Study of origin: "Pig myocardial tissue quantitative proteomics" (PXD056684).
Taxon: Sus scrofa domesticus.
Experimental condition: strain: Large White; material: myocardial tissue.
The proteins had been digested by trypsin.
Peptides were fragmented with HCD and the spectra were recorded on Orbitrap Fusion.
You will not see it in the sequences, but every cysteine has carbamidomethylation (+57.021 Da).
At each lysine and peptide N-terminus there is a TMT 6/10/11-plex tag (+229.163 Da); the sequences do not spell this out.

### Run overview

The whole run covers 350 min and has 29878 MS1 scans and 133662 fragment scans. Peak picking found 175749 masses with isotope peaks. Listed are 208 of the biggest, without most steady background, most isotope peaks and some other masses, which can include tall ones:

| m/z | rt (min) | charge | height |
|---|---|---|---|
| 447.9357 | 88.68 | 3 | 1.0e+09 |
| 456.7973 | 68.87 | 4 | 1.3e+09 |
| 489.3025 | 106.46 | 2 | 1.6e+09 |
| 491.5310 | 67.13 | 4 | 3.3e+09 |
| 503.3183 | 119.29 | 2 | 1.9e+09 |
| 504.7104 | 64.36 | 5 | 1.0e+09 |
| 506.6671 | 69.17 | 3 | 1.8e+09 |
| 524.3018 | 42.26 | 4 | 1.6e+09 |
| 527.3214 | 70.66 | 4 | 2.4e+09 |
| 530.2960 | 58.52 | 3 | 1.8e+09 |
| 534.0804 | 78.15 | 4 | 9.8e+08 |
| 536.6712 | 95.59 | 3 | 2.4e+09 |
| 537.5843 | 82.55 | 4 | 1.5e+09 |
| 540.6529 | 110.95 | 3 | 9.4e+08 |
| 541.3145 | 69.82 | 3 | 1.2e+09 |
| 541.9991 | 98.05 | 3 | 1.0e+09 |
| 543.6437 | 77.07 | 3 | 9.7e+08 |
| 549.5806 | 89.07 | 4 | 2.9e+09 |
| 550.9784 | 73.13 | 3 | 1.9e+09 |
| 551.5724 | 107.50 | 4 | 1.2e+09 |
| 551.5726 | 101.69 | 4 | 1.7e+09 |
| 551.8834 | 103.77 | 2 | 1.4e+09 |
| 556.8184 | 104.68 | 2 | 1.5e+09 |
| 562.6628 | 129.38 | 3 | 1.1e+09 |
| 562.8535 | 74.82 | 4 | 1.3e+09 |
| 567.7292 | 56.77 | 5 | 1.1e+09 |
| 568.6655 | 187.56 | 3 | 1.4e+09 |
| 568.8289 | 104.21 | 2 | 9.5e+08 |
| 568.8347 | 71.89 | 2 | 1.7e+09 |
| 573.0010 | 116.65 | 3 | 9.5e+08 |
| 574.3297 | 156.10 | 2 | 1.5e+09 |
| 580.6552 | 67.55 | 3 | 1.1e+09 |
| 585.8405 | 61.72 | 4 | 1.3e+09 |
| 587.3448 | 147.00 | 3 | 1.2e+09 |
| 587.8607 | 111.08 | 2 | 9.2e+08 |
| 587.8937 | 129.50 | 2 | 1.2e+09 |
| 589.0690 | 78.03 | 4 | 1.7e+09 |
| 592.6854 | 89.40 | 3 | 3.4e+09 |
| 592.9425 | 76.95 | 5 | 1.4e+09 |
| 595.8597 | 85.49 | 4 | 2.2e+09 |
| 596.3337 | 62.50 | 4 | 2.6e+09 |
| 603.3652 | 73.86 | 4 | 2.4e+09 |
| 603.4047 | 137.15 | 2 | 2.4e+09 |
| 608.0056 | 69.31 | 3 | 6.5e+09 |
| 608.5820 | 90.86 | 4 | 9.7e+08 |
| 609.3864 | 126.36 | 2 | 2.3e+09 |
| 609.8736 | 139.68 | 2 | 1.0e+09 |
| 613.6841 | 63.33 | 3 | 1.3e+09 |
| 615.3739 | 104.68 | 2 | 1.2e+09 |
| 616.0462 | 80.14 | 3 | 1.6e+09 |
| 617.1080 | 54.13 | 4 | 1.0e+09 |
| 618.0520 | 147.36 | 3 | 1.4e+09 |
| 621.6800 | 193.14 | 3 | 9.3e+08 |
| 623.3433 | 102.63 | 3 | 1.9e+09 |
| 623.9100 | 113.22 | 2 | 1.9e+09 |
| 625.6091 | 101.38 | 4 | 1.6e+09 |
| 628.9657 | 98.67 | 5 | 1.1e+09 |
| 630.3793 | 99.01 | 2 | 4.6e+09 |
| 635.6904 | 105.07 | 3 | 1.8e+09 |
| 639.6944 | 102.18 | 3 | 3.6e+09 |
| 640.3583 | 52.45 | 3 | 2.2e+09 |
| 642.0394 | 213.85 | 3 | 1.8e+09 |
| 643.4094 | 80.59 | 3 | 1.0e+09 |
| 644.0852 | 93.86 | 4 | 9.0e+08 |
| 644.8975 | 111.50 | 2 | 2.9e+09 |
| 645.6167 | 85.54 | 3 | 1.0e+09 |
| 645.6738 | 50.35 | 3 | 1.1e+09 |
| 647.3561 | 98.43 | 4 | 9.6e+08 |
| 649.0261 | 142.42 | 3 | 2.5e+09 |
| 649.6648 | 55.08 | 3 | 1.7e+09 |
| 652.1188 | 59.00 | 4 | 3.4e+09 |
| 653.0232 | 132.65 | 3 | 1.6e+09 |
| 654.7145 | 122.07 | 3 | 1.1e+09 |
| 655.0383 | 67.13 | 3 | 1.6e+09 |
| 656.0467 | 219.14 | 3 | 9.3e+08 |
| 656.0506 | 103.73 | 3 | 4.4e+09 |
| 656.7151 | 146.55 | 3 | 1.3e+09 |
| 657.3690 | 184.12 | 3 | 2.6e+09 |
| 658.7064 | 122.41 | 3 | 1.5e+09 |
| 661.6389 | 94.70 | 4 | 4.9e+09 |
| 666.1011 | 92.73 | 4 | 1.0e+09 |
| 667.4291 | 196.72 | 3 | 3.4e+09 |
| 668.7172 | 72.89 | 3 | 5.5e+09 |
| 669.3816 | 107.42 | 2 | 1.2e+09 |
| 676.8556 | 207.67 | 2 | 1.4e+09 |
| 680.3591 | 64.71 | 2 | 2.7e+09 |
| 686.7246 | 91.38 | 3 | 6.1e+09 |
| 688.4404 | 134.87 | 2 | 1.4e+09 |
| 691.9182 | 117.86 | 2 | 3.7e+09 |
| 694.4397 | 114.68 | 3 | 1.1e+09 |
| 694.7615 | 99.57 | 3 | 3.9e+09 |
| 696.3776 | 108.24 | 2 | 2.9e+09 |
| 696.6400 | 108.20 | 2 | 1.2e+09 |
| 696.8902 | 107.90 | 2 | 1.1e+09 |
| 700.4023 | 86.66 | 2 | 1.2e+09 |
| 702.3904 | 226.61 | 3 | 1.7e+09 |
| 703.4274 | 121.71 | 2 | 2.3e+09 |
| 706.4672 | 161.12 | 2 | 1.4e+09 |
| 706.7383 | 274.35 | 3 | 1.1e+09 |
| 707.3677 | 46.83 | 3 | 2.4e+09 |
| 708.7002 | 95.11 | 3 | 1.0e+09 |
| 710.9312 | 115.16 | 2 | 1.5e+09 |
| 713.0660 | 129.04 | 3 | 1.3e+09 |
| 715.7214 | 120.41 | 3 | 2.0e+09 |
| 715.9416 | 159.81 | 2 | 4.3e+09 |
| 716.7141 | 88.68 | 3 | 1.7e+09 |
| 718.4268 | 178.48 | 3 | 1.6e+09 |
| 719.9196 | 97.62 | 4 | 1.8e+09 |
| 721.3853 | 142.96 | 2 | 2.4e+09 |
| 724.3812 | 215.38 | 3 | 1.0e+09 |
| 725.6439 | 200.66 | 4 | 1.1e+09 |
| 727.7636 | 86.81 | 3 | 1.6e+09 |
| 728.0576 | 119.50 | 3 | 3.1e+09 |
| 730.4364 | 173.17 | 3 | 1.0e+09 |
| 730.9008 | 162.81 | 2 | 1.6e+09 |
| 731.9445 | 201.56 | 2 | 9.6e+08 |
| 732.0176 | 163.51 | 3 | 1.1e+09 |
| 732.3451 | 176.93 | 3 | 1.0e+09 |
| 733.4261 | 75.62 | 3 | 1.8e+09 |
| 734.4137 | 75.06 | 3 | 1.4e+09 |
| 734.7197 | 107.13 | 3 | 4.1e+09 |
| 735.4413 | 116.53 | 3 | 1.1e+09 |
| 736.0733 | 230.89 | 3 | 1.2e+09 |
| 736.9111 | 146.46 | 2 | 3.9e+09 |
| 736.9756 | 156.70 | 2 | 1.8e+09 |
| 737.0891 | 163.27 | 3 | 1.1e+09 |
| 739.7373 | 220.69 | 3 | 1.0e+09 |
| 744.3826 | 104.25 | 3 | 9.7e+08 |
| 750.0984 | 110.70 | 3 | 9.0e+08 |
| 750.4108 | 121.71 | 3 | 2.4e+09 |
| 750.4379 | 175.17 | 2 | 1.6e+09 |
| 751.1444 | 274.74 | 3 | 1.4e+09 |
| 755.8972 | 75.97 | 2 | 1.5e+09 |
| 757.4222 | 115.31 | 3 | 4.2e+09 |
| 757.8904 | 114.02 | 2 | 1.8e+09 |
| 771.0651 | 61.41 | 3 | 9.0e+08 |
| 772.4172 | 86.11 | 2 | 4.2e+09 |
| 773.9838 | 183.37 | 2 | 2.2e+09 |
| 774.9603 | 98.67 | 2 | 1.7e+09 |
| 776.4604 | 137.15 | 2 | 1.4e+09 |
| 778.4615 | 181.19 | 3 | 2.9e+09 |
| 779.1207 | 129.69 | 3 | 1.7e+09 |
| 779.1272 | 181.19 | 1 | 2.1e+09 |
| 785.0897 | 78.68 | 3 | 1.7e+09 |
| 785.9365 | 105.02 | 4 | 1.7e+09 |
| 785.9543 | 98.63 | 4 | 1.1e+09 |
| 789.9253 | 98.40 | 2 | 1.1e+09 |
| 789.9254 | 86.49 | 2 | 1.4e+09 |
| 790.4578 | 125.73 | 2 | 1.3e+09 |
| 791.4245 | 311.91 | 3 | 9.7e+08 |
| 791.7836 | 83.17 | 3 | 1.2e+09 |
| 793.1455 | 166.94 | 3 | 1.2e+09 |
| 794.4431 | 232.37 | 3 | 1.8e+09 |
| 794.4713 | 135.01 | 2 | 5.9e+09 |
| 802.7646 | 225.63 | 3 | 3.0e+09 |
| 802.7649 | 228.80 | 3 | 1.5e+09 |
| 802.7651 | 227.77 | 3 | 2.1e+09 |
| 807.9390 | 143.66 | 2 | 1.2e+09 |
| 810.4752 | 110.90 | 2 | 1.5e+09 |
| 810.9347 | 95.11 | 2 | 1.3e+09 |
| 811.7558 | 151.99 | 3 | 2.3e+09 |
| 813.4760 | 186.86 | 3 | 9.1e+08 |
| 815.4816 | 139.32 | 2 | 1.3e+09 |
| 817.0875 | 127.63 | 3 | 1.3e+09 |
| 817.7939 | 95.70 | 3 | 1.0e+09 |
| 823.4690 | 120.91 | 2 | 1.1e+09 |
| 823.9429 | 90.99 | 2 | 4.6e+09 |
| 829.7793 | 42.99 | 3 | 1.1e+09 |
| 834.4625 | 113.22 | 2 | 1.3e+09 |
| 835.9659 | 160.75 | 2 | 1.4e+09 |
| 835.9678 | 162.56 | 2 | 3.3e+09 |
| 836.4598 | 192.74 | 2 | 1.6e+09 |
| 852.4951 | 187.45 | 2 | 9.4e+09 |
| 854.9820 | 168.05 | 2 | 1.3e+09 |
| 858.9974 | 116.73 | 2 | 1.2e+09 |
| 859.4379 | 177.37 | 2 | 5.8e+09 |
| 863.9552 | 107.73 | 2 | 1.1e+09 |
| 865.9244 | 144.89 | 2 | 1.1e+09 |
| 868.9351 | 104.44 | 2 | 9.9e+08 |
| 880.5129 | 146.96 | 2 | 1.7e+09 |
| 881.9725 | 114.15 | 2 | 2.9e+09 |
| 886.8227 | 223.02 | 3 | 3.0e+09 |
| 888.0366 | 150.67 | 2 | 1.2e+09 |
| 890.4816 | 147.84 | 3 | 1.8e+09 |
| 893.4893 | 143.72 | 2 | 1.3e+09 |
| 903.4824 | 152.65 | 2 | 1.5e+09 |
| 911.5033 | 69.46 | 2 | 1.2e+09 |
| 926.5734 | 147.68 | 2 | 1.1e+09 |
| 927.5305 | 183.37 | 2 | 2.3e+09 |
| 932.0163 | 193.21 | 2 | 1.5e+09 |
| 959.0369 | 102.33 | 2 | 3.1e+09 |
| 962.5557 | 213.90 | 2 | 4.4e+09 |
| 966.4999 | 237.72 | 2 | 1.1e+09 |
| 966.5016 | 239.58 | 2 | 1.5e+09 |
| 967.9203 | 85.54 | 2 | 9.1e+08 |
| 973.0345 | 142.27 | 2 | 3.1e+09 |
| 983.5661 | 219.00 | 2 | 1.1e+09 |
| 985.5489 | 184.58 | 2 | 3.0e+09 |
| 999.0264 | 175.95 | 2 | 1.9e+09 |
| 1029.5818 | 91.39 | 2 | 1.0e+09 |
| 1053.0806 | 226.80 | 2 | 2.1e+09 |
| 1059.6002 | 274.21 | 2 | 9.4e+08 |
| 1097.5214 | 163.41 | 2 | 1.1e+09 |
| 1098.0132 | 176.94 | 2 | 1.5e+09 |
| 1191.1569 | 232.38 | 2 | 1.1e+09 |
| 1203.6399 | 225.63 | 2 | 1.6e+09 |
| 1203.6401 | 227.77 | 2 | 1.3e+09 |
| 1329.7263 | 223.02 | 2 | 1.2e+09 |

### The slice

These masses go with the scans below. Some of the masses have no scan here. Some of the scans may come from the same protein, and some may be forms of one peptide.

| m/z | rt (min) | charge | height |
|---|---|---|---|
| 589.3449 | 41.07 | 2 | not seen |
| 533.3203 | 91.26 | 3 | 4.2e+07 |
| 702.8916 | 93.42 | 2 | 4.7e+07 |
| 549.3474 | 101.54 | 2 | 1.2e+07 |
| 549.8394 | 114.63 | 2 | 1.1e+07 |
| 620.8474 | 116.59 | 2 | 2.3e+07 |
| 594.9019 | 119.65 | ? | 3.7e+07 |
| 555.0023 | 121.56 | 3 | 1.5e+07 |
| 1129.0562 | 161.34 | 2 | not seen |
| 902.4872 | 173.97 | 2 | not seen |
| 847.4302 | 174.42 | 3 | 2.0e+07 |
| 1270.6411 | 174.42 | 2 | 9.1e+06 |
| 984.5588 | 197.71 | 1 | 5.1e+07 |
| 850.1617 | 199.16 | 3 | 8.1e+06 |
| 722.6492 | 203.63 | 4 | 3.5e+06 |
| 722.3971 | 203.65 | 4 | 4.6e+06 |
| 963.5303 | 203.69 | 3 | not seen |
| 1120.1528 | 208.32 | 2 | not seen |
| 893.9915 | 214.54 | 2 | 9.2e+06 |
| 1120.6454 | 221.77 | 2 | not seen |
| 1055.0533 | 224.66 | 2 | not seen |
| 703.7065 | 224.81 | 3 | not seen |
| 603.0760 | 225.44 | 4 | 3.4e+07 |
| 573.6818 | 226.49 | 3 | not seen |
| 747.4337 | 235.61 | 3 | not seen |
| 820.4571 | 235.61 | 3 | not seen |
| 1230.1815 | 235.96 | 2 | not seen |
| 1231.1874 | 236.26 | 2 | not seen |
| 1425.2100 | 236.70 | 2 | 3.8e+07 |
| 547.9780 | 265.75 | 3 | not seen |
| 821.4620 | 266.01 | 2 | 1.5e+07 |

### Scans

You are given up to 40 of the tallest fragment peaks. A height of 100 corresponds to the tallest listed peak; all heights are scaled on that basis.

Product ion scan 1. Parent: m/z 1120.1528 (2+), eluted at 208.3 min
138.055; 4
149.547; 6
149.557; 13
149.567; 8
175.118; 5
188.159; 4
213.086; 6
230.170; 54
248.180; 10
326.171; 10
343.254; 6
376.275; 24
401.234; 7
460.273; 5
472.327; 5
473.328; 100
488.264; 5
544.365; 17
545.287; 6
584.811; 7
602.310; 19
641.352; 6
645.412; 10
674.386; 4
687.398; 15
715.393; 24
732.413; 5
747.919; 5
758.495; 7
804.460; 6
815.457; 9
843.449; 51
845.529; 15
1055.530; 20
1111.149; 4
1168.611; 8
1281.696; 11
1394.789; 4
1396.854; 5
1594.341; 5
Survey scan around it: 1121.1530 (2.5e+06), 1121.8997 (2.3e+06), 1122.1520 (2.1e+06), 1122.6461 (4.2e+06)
Call: GNSGGIQPDLLISLTAPK
Posterior probability: 0.99
Not ruled out: none
Source protein: NAD(P)H-hydrate epimerase (NAXE, Q0PIT9)
Peak labels: 473.328 y2, 230.170 tag ion, 843.449 b7, 715.393 b6, 376.275 y1, 1055.530 b9, 602.310 b5, 544.365 y3, 845.529 y6, 687.398 a6, 1281.696 b11, 645.412 y4, 326.171 int(PDL), 815.457 a7, 1168.611 b10, 401.234 b2, 758.495 y5, 545.287 b4, 213.086 int(PD), 1396.854 y11, 460.273 a3, 488.264 b3, 1111.149 prec-H2O++, 1394.789 b12

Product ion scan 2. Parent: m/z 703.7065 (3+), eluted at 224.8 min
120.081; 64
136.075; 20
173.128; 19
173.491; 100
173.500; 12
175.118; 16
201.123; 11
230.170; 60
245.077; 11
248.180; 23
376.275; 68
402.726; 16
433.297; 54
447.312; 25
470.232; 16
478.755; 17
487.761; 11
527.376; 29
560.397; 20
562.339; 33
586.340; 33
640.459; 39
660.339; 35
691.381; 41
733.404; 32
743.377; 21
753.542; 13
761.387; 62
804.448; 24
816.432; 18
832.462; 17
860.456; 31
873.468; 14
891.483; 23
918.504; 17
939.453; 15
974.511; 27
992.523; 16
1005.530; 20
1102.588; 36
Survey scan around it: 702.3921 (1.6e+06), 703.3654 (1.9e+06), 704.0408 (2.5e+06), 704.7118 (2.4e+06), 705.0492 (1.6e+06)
Call: DSLDTVFPSSGPEFILR
Posterior probability: 0.90
Not ruled out: none
Source protein: Collagen alpha-1(I) chain (A0A8D0ZGU1)
Peak labels: 120.081 F immonium, 761.387 b5, 230.170 tag ion, 1102.588 y10, 660.339 b4, 860.456 b6, 743.377 b5-H2O, 1005.530 y9, 832.462 a6, 918.504 y8, 175.118 y1
Apparently also in the isolation window: LQDFASTVESLEEGK (3+, m/z 704.38): 376.275 y1, 433.297 y2, 562.339 y3, 586.340 b3, 691.381 y4, 733.404 b4, 804.448 b5, 992.523 b7

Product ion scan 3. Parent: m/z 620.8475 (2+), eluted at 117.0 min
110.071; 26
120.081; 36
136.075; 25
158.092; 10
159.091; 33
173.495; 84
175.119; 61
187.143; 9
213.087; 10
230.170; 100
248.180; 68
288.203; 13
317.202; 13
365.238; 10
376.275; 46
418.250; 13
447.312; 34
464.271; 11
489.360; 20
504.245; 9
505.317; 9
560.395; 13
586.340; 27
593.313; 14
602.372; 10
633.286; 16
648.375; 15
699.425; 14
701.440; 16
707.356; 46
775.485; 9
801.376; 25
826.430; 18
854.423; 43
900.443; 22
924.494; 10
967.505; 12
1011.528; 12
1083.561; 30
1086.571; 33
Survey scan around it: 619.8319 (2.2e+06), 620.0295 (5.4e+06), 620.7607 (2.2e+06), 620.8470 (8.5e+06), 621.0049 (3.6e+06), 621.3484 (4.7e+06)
Call: SFENFIVR
Posterior probability: 0.99
Not ruled out: none
Source protein: Serpin domain-containing protein (LOC100156325, A0A287BH21)
Peak labels: 230.170 tag ion, 175.119 y1, 707.356 b4, 854.423 b5, 120.081 F immonium, 826.430 a5, 648.375 y5, 593.313 b3, 317.202 b1, 967.505 b6, 464.271 b2, 924.494 y7, 158.092 y1-NH3
Apparently also in the isolation window: CNEPAVWSQLAK (3+, m/z 621.01): 376.275 y1, 447.312 y2, 504.245 b2, 560.395 y3, 633.286 b3, 775.485 y5, 801.376 b5, 900.443 b6

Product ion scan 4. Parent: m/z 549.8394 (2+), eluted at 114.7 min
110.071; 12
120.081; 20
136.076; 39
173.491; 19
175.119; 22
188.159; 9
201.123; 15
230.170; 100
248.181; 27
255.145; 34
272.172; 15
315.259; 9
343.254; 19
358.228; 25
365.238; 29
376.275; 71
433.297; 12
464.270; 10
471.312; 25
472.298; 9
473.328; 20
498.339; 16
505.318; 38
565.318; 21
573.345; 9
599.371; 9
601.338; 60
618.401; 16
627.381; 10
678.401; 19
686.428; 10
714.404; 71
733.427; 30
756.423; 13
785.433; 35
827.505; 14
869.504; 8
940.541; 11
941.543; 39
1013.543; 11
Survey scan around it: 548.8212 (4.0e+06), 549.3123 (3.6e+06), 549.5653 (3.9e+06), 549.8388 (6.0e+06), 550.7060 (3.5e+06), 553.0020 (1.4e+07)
Call: LEEILPR
Posterior probability: 0.99
Not ruled out: none
Source protein: Serpin domain-containing protein (LOC100156325, A0A287BH21)
Peak labels: 230.170 tag ion, 601.338 b3, 255.145 y2-NH3, 175.119 y1, 343.254 b1, 498.339 y4, 272.172 y2, 827.505 b5, 756.423 y6, 627.381 y5, 472.298 b2, 573.345 a3, 315.259 a1

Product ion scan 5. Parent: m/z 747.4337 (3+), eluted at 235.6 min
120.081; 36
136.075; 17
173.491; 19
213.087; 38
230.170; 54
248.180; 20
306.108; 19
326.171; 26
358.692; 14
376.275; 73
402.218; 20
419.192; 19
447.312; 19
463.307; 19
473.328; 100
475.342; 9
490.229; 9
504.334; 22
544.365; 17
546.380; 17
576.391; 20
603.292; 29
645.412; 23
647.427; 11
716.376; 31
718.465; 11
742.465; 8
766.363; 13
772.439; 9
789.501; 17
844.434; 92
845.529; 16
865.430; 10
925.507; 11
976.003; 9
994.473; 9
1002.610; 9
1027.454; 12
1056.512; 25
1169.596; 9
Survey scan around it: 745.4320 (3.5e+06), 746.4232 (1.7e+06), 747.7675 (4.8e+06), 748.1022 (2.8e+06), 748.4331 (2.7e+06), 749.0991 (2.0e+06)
Compared with scan 1, the neutral mass is about 0.99 Da heavier. Shared peaks include that scan's y1, y2, y3, y4 and y6. Moved by the same mass: that scan's b2 to 402.218, b5 to 603.292, b6 to 716.376, b7 to 844.434, b9 to 1056.512.
Call: GN(deam)SGGIQPDLLISLTAPK
Posterior probability: 0.98
Not ruled out: none
Source protein: NAD(P)H-hydrate epimerase (NAXE, Q0PIT9)
Peak labels: 473.328 y2, 844.434 b7, 376.275 y1, 230.170 tag ion, 213.087 int(PD), 716.376 b6, 603.292 b5, 326.171 int(PDL), 1056.512 b9, 645.412 y4, 402.218 b2, 544.365 y3, 845.529 y6, 1169.596 b10

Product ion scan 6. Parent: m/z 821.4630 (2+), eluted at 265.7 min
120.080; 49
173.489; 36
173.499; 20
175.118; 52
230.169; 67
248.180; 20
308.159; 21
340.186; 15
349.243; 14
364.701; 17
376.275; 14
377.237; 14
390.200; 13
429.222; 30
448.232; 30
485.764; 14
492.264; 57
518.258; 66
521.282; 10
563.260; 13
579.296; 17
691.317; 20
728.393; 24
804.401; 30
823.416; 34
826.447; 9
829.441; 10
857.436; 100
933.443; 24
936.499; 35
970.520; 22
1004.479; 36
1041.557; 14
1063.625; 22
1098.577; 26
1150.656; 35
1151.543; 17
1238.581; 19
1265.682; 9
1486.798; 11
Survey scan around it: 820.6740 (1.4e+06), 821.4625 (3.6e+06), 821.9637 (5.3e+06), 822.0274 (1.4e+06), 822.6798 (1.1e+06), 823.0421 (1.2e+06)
Call: FDSPFLFATVLR
Posterior probability: 0.99
Not ruled out: none
Source protein: Serpin domain-containing protein (LOC100156325, A0A287BH21)
Peak labels: 230.169 tag ion, 492.264 b2, 175.118 y1, 120.080 F immonium, 936.499 b6, 1150.656 y10, 823.416 b5, 1063.625 y9, 579.296 b3, 377.237 b1, 349.243 a1, 1265.682 y11

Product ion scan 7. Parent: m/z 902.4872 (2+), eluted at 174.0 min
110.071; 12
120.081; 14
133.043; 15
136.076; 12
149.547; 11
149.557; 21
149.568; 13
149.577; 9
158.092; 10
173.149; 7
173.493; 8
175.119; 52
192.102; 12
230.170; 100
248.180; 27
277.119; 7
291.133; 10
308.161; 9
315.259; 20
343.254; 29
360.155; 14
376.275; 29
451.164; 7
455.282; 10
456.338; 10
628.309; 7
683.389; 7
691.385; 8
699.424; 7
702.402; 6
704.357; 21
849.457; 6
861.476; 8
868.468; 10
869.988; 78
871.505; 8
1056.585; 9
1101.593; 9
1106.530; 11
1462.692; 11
Call: M(ox)AAVEANLLPEMLR with an M+1 precursor
Posterior probability: 0.60
Not ruled out: none
Source protein: Serpin domain-containing protein (LOC100156325, A0A287BH21), if the peptide is right
Peak labels: 230.170 tag ion, 869.988 prec-CH4SO++, 175.119 y1, 455.282 b3-CH4SO, 158.092 y1-NH3, 868.468 b7-CH4SO, 1056.585 y9, 871.505 y7, 683.389 b5-CH4SO, 628.309 y5-NH3

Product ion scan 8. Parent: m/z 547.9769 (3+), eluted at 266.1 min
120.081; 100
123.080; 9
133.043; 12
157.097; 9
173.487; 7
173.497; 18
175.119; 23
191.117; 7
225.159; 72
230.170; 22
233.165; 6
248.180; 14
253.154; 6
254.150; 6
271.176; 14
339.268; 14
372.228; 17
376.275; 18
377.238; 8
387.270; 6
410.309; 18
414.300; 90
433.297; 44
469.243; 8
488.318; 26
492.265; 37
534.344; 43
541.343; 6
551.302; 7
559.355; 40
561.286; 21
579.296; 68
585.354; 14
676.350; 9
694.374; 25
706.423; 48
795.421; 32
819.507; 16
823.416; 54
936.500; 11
Same neutral mass as scan 6, in a different charge state and at about the same time. Recurring here: scan 6's b1, b2, b3, b5, b6 and y1.
Call: FDSPFLFATVLR
Posterior probability: 0.99
Not ruled out: none
Source protein: Serpin domain-containing protein (LOC100156325, A0A287BH21)
Peak labels: 120.081 F immonium, 579.296 b3, 823.416 b5, 706.423 y6, 559.355 y5, 492.265 b2, 795.421 a5, 488.318 y4, 175.119 y1, 230.170 tag ion, 561.286 b3-H2O, 819.507 y7, 271.176 y2-NH3, 936.500 b6, 676.350 b4, 377.238 b1, 551.302 a3, 387.270 y3, 541.343 y5-H2O

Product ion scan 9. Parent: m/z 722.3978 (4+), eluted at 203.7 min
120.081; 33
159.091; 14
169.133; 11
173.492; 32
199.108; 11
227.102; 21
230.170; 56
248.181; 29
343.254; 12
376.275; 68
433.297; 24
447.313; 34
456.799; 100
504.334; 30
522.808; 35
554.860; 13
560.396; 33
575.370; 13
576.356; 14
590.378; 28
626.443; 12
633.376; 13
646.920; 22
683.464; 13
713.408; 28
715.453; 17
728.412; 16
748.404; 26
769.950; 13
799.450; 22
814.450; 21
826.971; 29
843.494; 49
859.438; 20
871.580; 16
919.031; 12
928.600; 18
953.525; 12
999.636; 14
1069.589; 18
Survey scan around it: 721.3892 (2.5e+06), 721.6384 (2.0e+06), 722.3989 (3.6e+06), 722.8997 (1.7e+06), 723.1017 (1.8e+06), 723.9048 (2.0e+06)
Call: QEALGAPGLPVEPPVPASGEWAAGK
Posterior probability: 0.90
Not ruled out: none
Source protein: Collagen alpha-1(I) chain (A0A8D0ZGU1)
Peak labels: 376.275 y1, 230.170 tag ion, 504.334 y3, 748.404 y13++, 433.297 y2, 799.450 b6, 728.412 b5, 159.091 W immonium, 575.370 y4, 953.525 b8
Apparently also in the isolation window: IVLAGCPEVAGPTLLAK (3+, m/z 723.10): 447.313 y2, 560.396 y3, 626.443 b4, 683.464 b5, 843.494 b6, 871.580 y6, 928.600 y7, 999.636 y8, 1069.589 b8

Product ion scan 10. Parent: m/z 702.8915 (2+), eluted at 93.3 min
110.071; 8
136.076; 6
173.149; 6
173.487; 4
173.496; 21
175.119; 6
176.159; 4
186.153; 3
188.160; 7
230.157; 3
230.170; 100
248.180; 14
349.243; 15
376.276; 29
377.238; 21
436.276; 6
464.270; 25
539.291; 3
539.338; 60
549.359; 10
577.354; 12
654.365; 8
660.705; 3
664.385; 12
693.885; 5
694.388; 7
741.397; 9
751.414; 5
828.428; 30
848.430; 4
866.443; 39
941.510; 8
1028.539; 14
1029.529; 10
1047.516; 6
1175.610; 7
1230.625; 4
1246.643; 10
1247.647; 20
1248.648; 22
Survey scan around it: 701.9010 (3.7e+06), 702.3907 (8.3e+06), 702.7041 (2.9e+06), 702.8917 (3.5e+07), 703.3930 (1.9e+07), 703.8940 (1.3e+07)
Call: FSISSDYK
Posterior probability: 0.99
Not ruled out: none
Source protein: Serpin domain-containing protein (LOC100156325, A0A287BH21)
Peak labels: 230.170 tag ion, 539.338 y2, 866.443 b6, 828.428 y5, 376.276 y1, 464.270 b2, 377.238 b1, 349.243 a1, 1028.539 y7, 664.385 b4, 577.354 b3, 549.359 a3, 741.397 y4, 654.365 y3, 941.510 y6, 694.388 prec-H2O++ isotope, 436.276 a2, 136.076 Y immonium, 693.885 prec-H2O++, 751.414 b5, 848.430 b6-H2O

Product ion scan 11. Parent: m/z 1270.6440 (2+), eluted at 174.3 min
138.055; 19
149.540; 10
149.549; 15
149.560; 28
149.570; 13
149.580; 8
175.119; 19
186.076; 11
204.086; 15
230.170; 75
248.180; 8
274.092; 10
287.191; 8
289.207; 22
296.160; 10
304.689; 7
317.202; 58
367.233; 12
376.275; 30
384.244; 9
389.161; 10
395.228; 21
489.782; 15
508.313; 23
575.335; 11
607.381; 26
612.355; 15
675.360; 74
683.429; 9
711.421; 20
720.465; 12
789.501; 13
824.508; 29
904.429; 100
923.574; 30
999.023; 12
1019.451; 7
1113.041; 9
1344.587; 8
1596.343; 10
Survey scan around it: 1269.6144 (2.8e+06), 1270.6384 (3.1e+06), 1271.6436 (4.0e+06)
Call: SPPTVLVICGPGNN(deam)GGDGLVCAR
Posterior probability: 0.90
Not ruled out: none
Source protein: NAD(P)H-hydrate epimerase (NAXE, Q0PIT9)
Peak labels: 904.429 y9, 230.170 tag ion, 675.360 y6, 317.202 b1, 923.574 b7, 824.508 b6, 607.381 int(PPTVLV), 508.313 int(PPTVL), 289.207 a1, 395.228 int(PPTV), 711.421 b5, 175.119 y1, 612.355 b4, 296.160 int(PPT), 389.161 y3-NH3, 683.429 a5, 1344.587 y14, 1019.451 y10

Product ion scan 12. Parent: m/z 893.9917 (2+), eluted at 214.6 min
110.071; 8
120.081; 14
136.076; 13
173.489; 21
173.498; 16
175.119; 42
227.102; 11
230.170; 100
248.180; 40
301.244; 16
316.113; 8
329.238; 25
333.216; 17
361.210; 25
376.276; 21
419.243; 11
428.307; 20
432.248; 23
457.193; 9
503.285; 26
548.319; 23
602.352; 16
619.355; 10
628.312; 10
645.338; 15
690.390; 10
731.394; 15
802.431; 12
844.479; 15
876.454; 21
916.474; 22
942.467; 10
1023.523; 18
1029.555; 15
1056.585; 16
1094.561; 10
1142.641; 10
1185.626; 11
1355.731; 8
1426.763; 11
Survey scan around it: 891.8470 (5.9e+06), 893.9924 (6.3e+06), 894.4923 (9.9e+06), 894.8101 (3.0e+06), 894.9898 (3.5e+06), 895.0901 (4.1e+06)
Call: MAAVEANLLPEMLR
Posterior probability: 0.99
Not ruled out: none
Source protein: Serpin domain-containing protein (LOC100156325, A0A287BH21)
Peak labels: 230.170 tag ion, 175.119 y1, 503.285 b3, 361.210 b1, 432.248 b2, 916.474 b7, 333.216 a1, 1056.585 y9, 602.352 b4, 1029.555 b8, 645.338 y5, 731.394 b5, 802.431 b6, 1426.763 y13, 227.102 int(PE), 1185.626 y10, 419.243 y3, 1142.641 b9, 628.312 y5-NH3, 1355.731 y12

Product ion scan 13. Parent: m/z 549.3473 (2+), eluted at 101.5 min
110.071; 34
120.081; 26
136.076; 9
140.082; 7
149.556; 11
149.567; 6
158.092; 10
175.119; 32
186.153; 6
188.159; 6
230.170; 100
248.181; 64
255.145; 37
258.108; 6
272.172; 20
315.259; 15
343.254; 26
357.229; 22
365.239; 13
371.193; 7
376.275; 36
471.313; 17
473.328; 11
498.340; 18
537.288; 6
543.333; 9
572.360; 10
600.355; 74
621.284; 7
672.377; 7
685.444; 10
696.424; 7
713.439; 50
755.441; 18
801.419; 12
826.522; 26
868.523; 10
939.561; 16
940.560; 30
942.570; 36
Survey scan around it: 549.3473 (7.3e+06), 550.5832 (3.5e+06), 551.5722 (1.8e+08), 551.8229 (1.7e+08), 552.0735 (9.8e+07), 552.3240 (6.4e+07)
Call: LQEILPR
Posterior probability: 0.98
Not ruled out: none
Source protein: a variant or close relative of Serpin domain-containing protein (LOC100156325, A0A287BH21)
Peak labels: 230.170 tag ion, 600.355 b3, 713.439 b4, 255.145 y2-NH3, 175.119 y1, 343.254 b1, 826.522 b5, 272.172 y2, 498.340 y4, 755.441 y6, 471.313 b2, 315.259 a1, 685.444 a4, 158.092 y1-NH3, 572.360 a3, 371.193 int(QEI), 258.108 int(QE)

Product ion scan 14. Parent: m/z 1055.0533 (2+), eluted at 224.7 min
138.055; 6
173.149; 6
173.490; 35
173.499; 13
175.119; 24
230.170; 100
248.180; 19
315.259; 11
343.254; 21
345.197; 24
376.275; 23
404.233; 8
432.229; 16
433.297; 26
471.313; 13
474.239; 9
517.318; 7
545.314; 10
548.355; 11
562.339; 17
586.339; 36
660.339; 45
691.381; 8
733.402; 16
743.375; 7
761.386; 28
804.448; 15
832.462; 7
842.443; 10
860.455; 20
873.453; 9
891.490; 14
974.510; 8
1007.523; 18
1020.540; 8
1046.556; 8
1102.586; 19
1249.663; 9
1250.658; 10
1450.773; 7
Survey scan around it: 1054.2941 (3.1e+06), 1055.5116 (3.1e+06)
The same neutral mass as scan 2, at another charge and at about the same time. The peaks in common include scan 2's b4, b5, b6, y1 and y10.
Call: DSLDTVFPSSGPEFILR
Posterior probability: 0.99
Not ruled out: none
Source protein: Collagen alpha-1(I) chain (A0A8D0ZGU1)
Peak labels: 230.170 tag ion, 660.339 b4, 761.386 b5, 345.197 b1, 175.119 y1, 860.455 b6, 1102.586 y10, 1007.523 b7, 432.229 b2, 548.355 y4, 1250.658 y11 isotope, 842.443 b6-H2O, 545.314 b3, 1249.663 y11, 404.233 a2, 517.318 a3, 743.375 b5-H2O, 832.462 a6

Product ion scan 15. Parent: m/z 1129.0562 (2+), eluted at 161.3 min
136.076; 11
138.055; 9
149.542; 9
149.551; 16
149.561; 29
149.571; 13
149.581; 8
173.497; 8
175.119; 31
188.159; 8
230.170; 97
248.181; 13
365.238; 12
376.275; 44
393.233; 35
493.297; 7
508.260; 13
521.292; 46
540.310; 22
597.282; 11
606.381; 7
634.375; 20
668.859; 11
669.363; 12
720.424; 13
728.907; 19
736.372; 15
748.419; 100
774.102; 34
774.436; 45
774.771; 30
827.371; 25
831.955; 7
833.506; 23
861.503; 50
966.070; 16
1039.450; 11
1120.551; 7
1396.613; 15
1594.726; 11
Call: YQLNLPPYPDTECVYR
Posterior probability: 0.99
Not ruled out: none
Source protein: NAD(P)H-hydrate epimerase (NAXE, Q0PIT9)
Peak labels: 748.419 b4, 230.170 tag ion, 861.503 b5, 521.292 b2, 393.233 b1, 175.119 y1, 827.371 y6, 833.506 a5, 634.375 b3, 1396.613 y11, 720.424 a4, 365.238 a1, 597.282 y4, 1039.450 y8, 136.076 Y immonium, 493.297 a2, 606.381 a3, 1120.551 prec-NH3++

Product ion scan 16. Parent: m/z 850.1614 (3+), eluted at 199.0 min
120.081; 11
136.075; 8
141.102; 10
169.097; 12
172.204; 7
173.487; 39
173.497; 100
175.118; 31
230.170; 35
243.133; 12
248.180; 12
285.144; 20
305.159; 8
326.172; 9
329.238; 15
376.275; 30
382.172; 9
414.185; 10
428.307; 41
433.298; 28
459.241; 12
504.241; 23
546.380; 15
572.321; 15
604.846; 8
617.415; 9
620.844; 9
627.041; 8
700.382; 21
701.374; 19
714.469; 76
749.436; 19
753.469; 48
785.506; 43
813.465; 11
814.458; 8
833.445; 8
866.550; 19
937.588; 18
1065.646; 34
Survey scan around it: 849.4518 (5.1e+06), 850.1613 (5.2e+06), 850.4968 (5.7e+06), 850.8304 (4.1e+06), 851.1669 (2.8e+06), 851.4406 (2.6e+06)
Call: VVPLDLAQPTGGSAEVAPAIGK
Posterior probability: 0.99
Not ruled out: none
Source protein: Collagen alpha-1(I) chain (A0A8D0ZGU1)
Peak labels: 714.469 y5, 753.469 b5, 785.506 y6, 428.307 b2, 230.170 tag ion, 1065.646 b8, 376.275 y1, 433.298 y2, 866.550 b6, 937.588 b7, 329.238 b1, 546.380 y3, 169.097 int(AP), 141.102 int(AP-CO), 326.172 int(PLD), 617.415 y4, 833.445 y16-NH3++

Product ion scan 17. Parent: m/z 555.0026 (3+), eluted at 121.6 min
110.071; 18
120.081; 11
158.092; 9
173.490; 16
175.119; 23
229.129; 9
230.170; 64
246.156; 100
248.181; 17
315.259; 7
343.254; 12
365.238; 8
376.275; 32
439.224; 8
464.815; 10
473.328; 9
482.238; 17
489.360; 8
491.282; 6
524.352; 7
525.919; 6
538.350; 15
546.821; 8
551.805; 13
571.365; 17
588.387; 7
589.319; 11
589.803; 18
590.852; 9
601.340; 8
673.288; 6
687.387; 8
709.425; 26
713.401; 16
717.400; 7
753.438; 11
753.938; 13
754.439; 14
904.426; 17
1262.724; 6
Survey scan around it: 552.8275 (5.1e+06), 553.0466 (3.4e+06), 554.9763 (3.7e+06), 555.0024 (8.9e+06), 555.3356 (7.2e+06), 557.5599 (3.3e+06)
Call: LLDKFVQDAR
Posterior probability: 0.99
Not ruled out: none
Source protein: Serpin domain-containing protein (LOC100156325, A0A287BH21)
Peak labels: 246.156 y2, 230.170 tag ion, 709.425 b8++, 175.119 y1, 571.365 b3, 538.350 b5++, 343.254 b1, 120.081 F immonium, 464.815 b4++, 158.092 y1-NH3, 229.129 y2-NH3, 546.821 y7++, 315.259 a1

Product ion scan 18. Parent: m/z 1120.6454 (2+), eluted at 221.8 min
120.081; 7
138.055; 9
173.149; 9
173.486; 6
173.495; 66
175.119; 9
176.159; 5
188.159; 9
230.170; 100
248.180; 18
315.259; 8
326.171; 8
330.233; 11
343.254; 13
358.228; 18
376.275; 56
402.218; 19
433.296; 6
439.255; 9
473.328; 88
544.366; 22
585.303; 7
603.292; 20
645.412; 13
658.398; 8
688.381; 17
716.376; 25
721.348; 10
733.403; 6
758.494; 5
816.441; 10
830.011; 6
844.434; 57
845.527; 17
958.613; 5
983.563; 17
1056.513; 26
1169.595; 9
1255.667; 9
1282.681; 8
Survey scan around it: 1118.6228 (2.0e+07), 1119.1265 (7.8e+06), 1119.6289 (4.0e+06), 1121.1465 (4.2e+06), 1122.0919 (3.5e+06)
The same neutral mass as scan 5, in a different charge state, but 14 min earlier. Recurring here: scan 5's b7, b9, b10, y1, y2, y3, y4 and y6.
Call: GN(deam)SGGIQPDLLISLTAPK
Posterior probability: 0.98
Not ruled out: none
Source protein: NAD(P)H-hydrate epimerase (NAXE, Q0PIT9)
Peak labels: 230.170 tag ion, 473.328 y2, 844.434 b7, 376.275 y1, 1056.513 b9, 716.376 b6, 544.366 y3, 603.292 b5, 402.218 b2, 688.381 a6, 845.527 y6, 645.412 y4, 816.441 a7, 1169.595 b10, 439.255 int(PDLL), 1282.681 b11, 326.171 int(PDL), 958.613 y7, 758.494 y5

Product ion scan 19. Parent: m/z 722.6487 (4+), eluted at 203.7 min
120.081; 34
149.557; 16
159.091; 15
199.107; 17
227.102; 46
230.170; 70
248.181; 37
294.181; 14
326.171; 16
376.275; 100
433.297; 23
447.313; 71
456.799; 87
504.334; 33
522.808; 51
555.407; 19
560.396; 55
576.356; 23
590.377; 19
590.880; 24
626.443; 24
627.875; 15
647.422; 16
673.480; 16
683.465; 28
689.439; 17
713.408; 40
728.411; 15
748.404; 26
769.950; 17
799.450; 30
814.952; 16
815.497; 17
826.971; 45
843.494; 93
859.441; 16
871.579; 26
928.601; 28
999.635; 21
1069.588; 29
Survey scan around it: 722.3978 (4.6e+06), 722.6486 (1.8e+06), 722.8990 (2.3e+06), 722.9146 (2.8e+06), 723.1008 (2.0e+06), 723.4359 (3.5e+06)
Call: QEALGAPGLPVEPPVPASGEWAAGK with an M+1 precursor
Posterior probability: 0.90
Not ruled out: none
Source protein: Collagen alpha-1(I) chain (A0A8D0ZGU1)
Peak labels: 376.275 y1, 230.170 tag ion, 504.334 y3, 799.450 b6, 748.404 y13++, 433.297 y2, 159.091 W immonium, 728.411 b5

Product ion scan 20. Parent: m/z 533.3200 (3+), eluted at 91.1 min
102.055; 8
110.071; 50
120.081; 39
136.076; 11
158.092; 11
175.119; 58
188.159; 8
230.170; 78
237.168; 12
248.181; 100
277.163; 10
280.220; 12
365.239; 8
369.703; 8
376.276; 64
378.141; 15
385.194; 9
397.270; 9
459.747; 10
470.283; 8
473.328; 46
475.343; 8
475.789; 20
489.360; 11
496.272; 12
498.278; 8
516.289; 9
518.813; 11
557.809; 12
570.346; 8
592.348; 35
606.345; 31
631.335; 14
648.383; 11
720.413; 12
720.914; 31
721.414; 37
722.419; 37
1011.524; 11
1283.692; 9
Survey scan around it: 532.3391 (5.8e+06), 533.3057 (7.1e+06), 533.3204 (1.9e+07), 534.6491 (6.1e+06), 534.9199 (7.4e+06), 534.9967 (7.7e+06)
Call: KSFENFIVR
Posterior probability: 0.99
Not ruled out: none
Source protein: Serpin domain-containing protein (LOC100156325, A0A287BH21)
Peak labels: 230.170 tag ion, 175.119 y1, 120.081 F immonium, 606.345 b6++, 475.789 b4++, 1011.524 y8, 158.092 y1-NH3, 648.383 y5, 102.055 E immonium

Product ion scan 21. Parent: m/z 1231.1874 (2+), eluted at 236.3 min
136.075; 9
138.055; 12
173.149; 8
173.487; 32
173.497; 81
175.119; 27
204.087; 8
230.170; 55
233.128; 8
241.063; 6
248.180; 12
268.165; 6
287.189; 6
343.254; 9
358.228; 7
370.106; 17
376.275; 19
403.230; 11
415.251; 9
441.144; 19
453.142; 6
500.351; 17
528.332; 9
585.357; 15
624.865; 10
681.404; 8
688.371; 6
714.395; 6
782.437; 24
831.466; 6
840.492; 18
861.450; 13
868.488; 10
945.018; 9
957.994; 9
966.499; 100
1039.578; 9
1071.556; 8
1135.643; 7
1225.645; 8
Call: GAGLGPWPGLVGEGAGAAPDVILR with an M+2 precursor
Posterior probability: 0.90
Not ruled out: none
Source protein: Collagen alpha-1(I) chain (A0A8D0ZGU1)
Peak labels: 230.170 tag ion, 175.119 y1, 840.492 a7, 500.351 y4, 585.357 b5, 868.488 b7, 528.332 b4, 415.251 b3, 1039.578 y11, 957.994 y20-NH3++, 1225.645 y13, 1135.643 b10, 358.228 b2, 287.189 b1, 268.165 int(LGP)

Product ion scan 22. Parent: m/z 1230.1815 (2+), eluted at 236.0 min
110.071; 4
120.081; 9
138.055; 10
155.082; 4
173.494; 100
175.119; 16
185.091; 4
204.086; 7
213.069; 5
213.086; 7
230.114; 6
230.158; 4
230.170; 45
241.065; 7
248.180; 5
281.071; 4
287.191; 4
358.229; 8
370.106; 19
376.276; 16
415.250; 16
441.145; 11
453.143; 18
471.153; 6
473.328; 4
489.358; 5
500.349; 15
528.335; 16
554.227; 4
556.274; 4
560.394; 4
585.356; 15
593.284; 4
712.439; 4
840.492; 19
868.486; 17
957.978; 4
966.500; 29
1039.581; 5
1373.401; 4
Call: GAGLGPWPGLVGEGAGAAPDVILR
Posterior probability: 0.90
Not ruled out: none
Source protein: Collagen alpha-1(I) chain (A0A8D0ZGU1)
Peak labels: 230.170 tag ion, 840.492 a7, 868.486 b7, 175.119 y1, 415.250 b3, 528.335 b4, 585.356 b5, 358.229 b2, 1039.581 y11, 287.191 b1, 712.439 y6

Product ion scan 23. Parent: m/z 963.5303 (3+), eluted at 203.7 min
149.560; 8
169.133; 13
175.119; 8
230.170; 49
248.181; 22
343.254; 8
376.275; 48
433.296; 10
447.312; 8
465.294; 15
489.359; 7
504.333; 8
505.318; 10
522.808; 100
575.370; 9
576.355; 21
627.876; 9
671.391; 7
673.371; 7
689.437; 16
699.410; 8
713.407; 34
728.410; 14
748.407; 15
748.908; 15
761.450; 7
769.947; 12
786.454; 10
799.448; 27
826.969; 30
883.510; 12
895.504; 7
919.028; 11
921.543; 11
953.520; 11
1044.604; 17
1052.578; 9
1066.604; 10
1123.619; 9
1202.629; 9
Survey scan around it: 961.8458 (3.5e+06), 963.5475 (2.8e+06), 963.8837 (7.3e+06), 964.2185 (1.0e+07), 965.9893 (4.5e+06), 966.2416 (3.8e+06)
Call: QEALGAPGLPVEPPVPASGEWAAGK with an M+2 precursor
Posterior probability: 0.99
Not ruled out: none
Source protein: Collagen alpha-1(I) chain (A0A8D0ZGU1)
Peak labels: 230.170 tag ion, 376.275 y1, 799.448 b6, 748.908 y13++ isotope, 748.407 y13++, 728.410 b5, 953.520 b8, 433.296 y2, 1066.604 b9, 1202.629 y10, 575.370 y4, 504.333 y3, 671.391 b4, 761.450 y5

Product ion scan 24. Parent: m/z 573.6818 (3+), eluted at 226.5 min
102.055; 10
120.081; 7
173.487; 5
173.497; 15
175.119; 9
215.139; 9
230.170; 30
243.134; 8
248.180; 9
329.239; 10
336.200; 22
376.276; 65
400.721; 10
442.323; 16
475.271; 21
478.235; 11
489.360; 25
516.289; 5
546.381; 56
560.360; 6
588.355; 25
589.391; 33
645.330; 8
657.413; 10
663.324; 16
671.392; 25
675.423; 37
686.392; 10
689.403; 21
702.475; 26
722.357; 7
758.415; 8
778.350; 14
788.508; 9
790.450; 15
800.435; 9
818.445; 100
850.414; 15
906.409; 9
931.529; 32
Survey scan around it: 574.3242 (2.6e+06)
Call: GSTLTELLEGLK
Posterior probability: 0.99
Not ruled out: none
Source protein: Serpin domain-containing protein (LOC100156325, A0A287BH21)
Peak labels: 818.445 b6, 376.276 y1, 546.381 y3, 675.423 y4, 931.529 b7, 230.170 tag ion, 671.392 b5-H2O, 588.355 b4, 489.360 y2, 689.403 b5, 475.271 b3, 790.450 a6, 657.413 y4-H2O, 102.055 E immonium, 788.508 y5, 800.435 b6-H2O, 215.139 int(TL), 243.134 int(EL), 560.360 a4

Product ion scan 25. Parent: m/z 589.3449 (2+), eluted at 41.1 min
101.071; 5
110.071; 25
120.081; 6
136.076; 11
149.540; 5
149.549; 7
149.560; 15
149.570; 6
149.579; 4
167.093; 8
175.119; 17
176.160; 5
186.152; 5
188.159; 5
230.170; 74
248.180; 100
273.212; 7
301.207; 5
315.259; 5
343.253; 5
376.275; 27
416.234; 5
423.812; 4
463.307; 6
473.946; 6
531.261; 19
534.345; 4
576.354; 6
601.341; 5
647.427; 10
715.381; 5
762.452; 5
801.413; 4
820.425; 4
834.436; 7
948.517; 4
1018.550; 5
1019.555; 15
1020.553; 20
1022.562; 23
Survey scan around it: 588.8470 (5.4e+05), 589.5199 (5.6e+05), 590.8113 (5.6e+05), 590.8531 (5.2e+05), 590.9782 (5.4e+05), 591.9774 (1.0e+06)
Call: ADDLASK
Posterior probability: 0.99
Not ruled out: none
Source protein: Serpin domain-containing protein (LOC100156325, A0A287BH21)
Peak labels: 230.170 tag ion, 376.275 y1, 531.261 b3, 647.427 y4, 273.212 a1, 463.307 y2, 416.234 b2, 301.207 b1, 715.381 b5, 762.452 y5, 534.345 y3

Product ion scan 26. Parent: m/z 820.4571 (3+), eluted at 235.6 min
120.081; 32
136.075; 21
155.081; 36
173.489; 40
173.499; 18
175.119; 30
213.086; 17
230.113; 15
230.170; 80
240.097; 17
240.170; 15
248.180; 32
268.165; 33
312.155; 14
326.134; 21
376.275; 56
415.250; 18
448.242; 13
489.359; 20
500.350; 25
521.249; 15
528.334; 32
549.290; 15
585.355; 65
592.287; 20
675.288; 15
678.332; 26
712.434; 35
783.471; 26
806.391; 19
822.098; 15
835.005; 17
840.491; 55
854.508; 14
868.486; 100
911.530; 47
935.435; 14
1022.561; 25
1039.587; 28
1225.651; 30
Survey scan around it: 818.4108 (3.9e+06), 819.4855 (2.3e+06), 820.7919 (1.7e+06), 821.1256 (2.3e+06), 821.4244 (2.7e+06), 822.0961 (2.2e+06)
The same neutral mass as scan 22, at another charge and at about the same time. Shared peaks include that scan's b3, b4, b5, b7, y1, y6 and y11.
Call: GAGLGPWPGLVGEGAGAAPDVILR
Posterior probability: 0.99
Not ruled out: none
Source protein: Collagen alpha-1(I) chain (A0A8D0ZGU1)
Peak labels: 868.486 b7, 230.170 tag ion, 585.355 b5, 840.491 a7, 911.530 y9, 155.081 int(GP), 712.434 y6, 268.165 int(LGP), 528.334 b4, 1225.651 y13, 175.119 y1, 1039.587 y11, 783.471 y7, 1022.561 b9, 500.350 y4, 415.250 b3, 213.086 int(PD), 854.508 y8, 312.155 int(PDV)

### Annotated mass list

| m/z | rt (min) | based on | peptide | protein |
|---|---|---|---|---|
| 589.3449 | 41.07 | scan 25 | ADDLASK | Serpin domain-containing protein (A0A287BH21) |
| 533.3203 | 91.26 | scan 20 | KSFENFIVR | Serpin domain-containing protein (A0A287BH21) |
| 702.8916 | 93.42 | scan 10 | FSISSDYK | Serpin domain-containing protein (A0A287BH21) |
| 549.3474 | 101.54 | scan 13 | LQEILPR | a variant or close relative of Serpin domain-containing protein (A0A287BH21) |
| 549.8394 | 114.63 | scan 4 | LEEILPR | Serpin domain-containing protein (A0A287BH21) |
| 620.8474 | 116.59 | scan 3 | SFENFIVR | Serpin domain-containing protein (A0A287BH21) |
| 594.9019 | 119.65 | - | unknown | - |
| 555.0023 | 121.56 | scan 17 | LLDKFVQDAR | Serpin domain-containing protein (A0A287BH21) |
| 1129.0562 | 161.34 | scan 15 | YQLNLPPYPDTECVYR | NAXE |
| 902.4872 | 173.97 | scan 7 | M(ox)AAVEANLLPEMLR with an M+1 precursor (uncertain) | Serpin domain-containing protein (A0A287BH21), if the peptide is right |
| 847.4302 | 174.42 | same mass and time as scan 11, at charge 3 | SPPTVLVICGPGNN(deam)GGDGLVCAR | NAXE |
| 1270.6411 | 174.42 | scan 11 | SPPTVLVICGPGNN(deam)GGDGLVCAR | NAXE |
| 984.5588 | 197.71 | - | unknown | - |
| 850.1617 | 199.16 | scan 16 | VVPLDLAQPTGGSAEVAPAIGK | Collagen alpha-1(I) chain (A0A8D0ZGU1) |
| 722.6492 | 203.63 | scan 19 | QEALGAPGLPVEPPVPASGEWAAGK with an M+1 precursor | Collagen alpha-1(I) chain (A0A8D0ZGU1) |
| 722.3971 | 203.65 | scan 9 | QEALGAPGLPVEPPVPASGEWAAGK | Collagen alpha-1(I) chain (A0A8D0ZGU1) |
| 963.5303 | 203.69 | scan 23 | QEALGAPGLPVEPPVPASGEWAAGK with an M+2 precursor | Collagen alpha-1(I) chain (A0A8D0ZGU1) |
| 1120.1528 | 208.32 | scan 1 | GNSGGIQPDLLISLTAPK | NAXE |
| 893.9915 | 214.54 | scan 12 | MAAVEANLLPEMLR | Serpin domain-containing protein (A0A287BH21) |
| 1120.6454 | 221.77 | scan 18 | GN(deam)SGGIQPDLLISLTAPK | NAXE |
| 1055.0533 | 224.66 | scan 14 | DSLDTVFPSSGPEFILR | Collagen alpha-1(I) chain (A0A8D0ZGU1) |
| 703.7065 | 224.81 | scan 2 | DSLDTVFPSSGPEFILR | Collagen alpha-1(I) chain (A0A8D0ZGU1) |
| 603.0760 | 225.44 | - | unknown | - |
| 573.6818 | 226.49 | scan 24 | GSTLTELLEGLK | Serpin domain-containing protein (A0A287BH21) |
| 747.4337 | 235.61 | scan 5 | GN(deam)SGGIQPDLLISLTAPK | NAXE |
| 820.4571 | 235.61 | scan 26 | GAGLGPWPGLVGEGAGAAPDVILR | Collagen alpha-1(I) chain (A0A8D0ZGU1) |
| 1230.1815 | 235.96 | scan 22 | GAGLGPWPGLVGEGAGAAPDVILR | Collagen alpha-1(I) chain (A0A8D0ZGU1) |
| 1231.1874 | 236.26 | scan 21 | GAGLGPWPGLVGEGAGAAPDVILR with an M+2 precursor | Collagen alpha-1(I) chain (A0A8D0ZGU1) |
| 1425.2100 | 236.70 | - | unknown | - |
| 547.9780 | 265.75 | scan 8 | FDSPFLFATVLR | Serpin domain-containing protein (A0A287BH21) |
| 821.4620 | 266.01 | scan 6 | FDSPFLFATVLR | Serpin domain-containing protein (A0A287BH21) |

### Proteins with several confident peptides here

- Scans 1, 5, 11, 15 and 18: 3 peptides of NAD(P)H-hydrate epimerase (NAXE, Q0PIT9). These scans cover residues 107-129, 228-245 and 271-286 of its 288 residues.
- Scans 2, 9, 14, 16, 19, 21, 22, 23 and 26: 4 peptides of Collagen alpha-1(I) chain (A0A8D0ZGU1). These scans cover residues 327-343, 390-413, 1307-1331 and 1557-1578 of its 1681 residues.
- Scans 3, 4, 6, 8, 10, 12, 13, 17, 20, 24 and 25: 10 peptides of Serpin domain-containing protein (LOC100156325, A0A287BH21) or of its close relatives. Scan 7 may belong here too.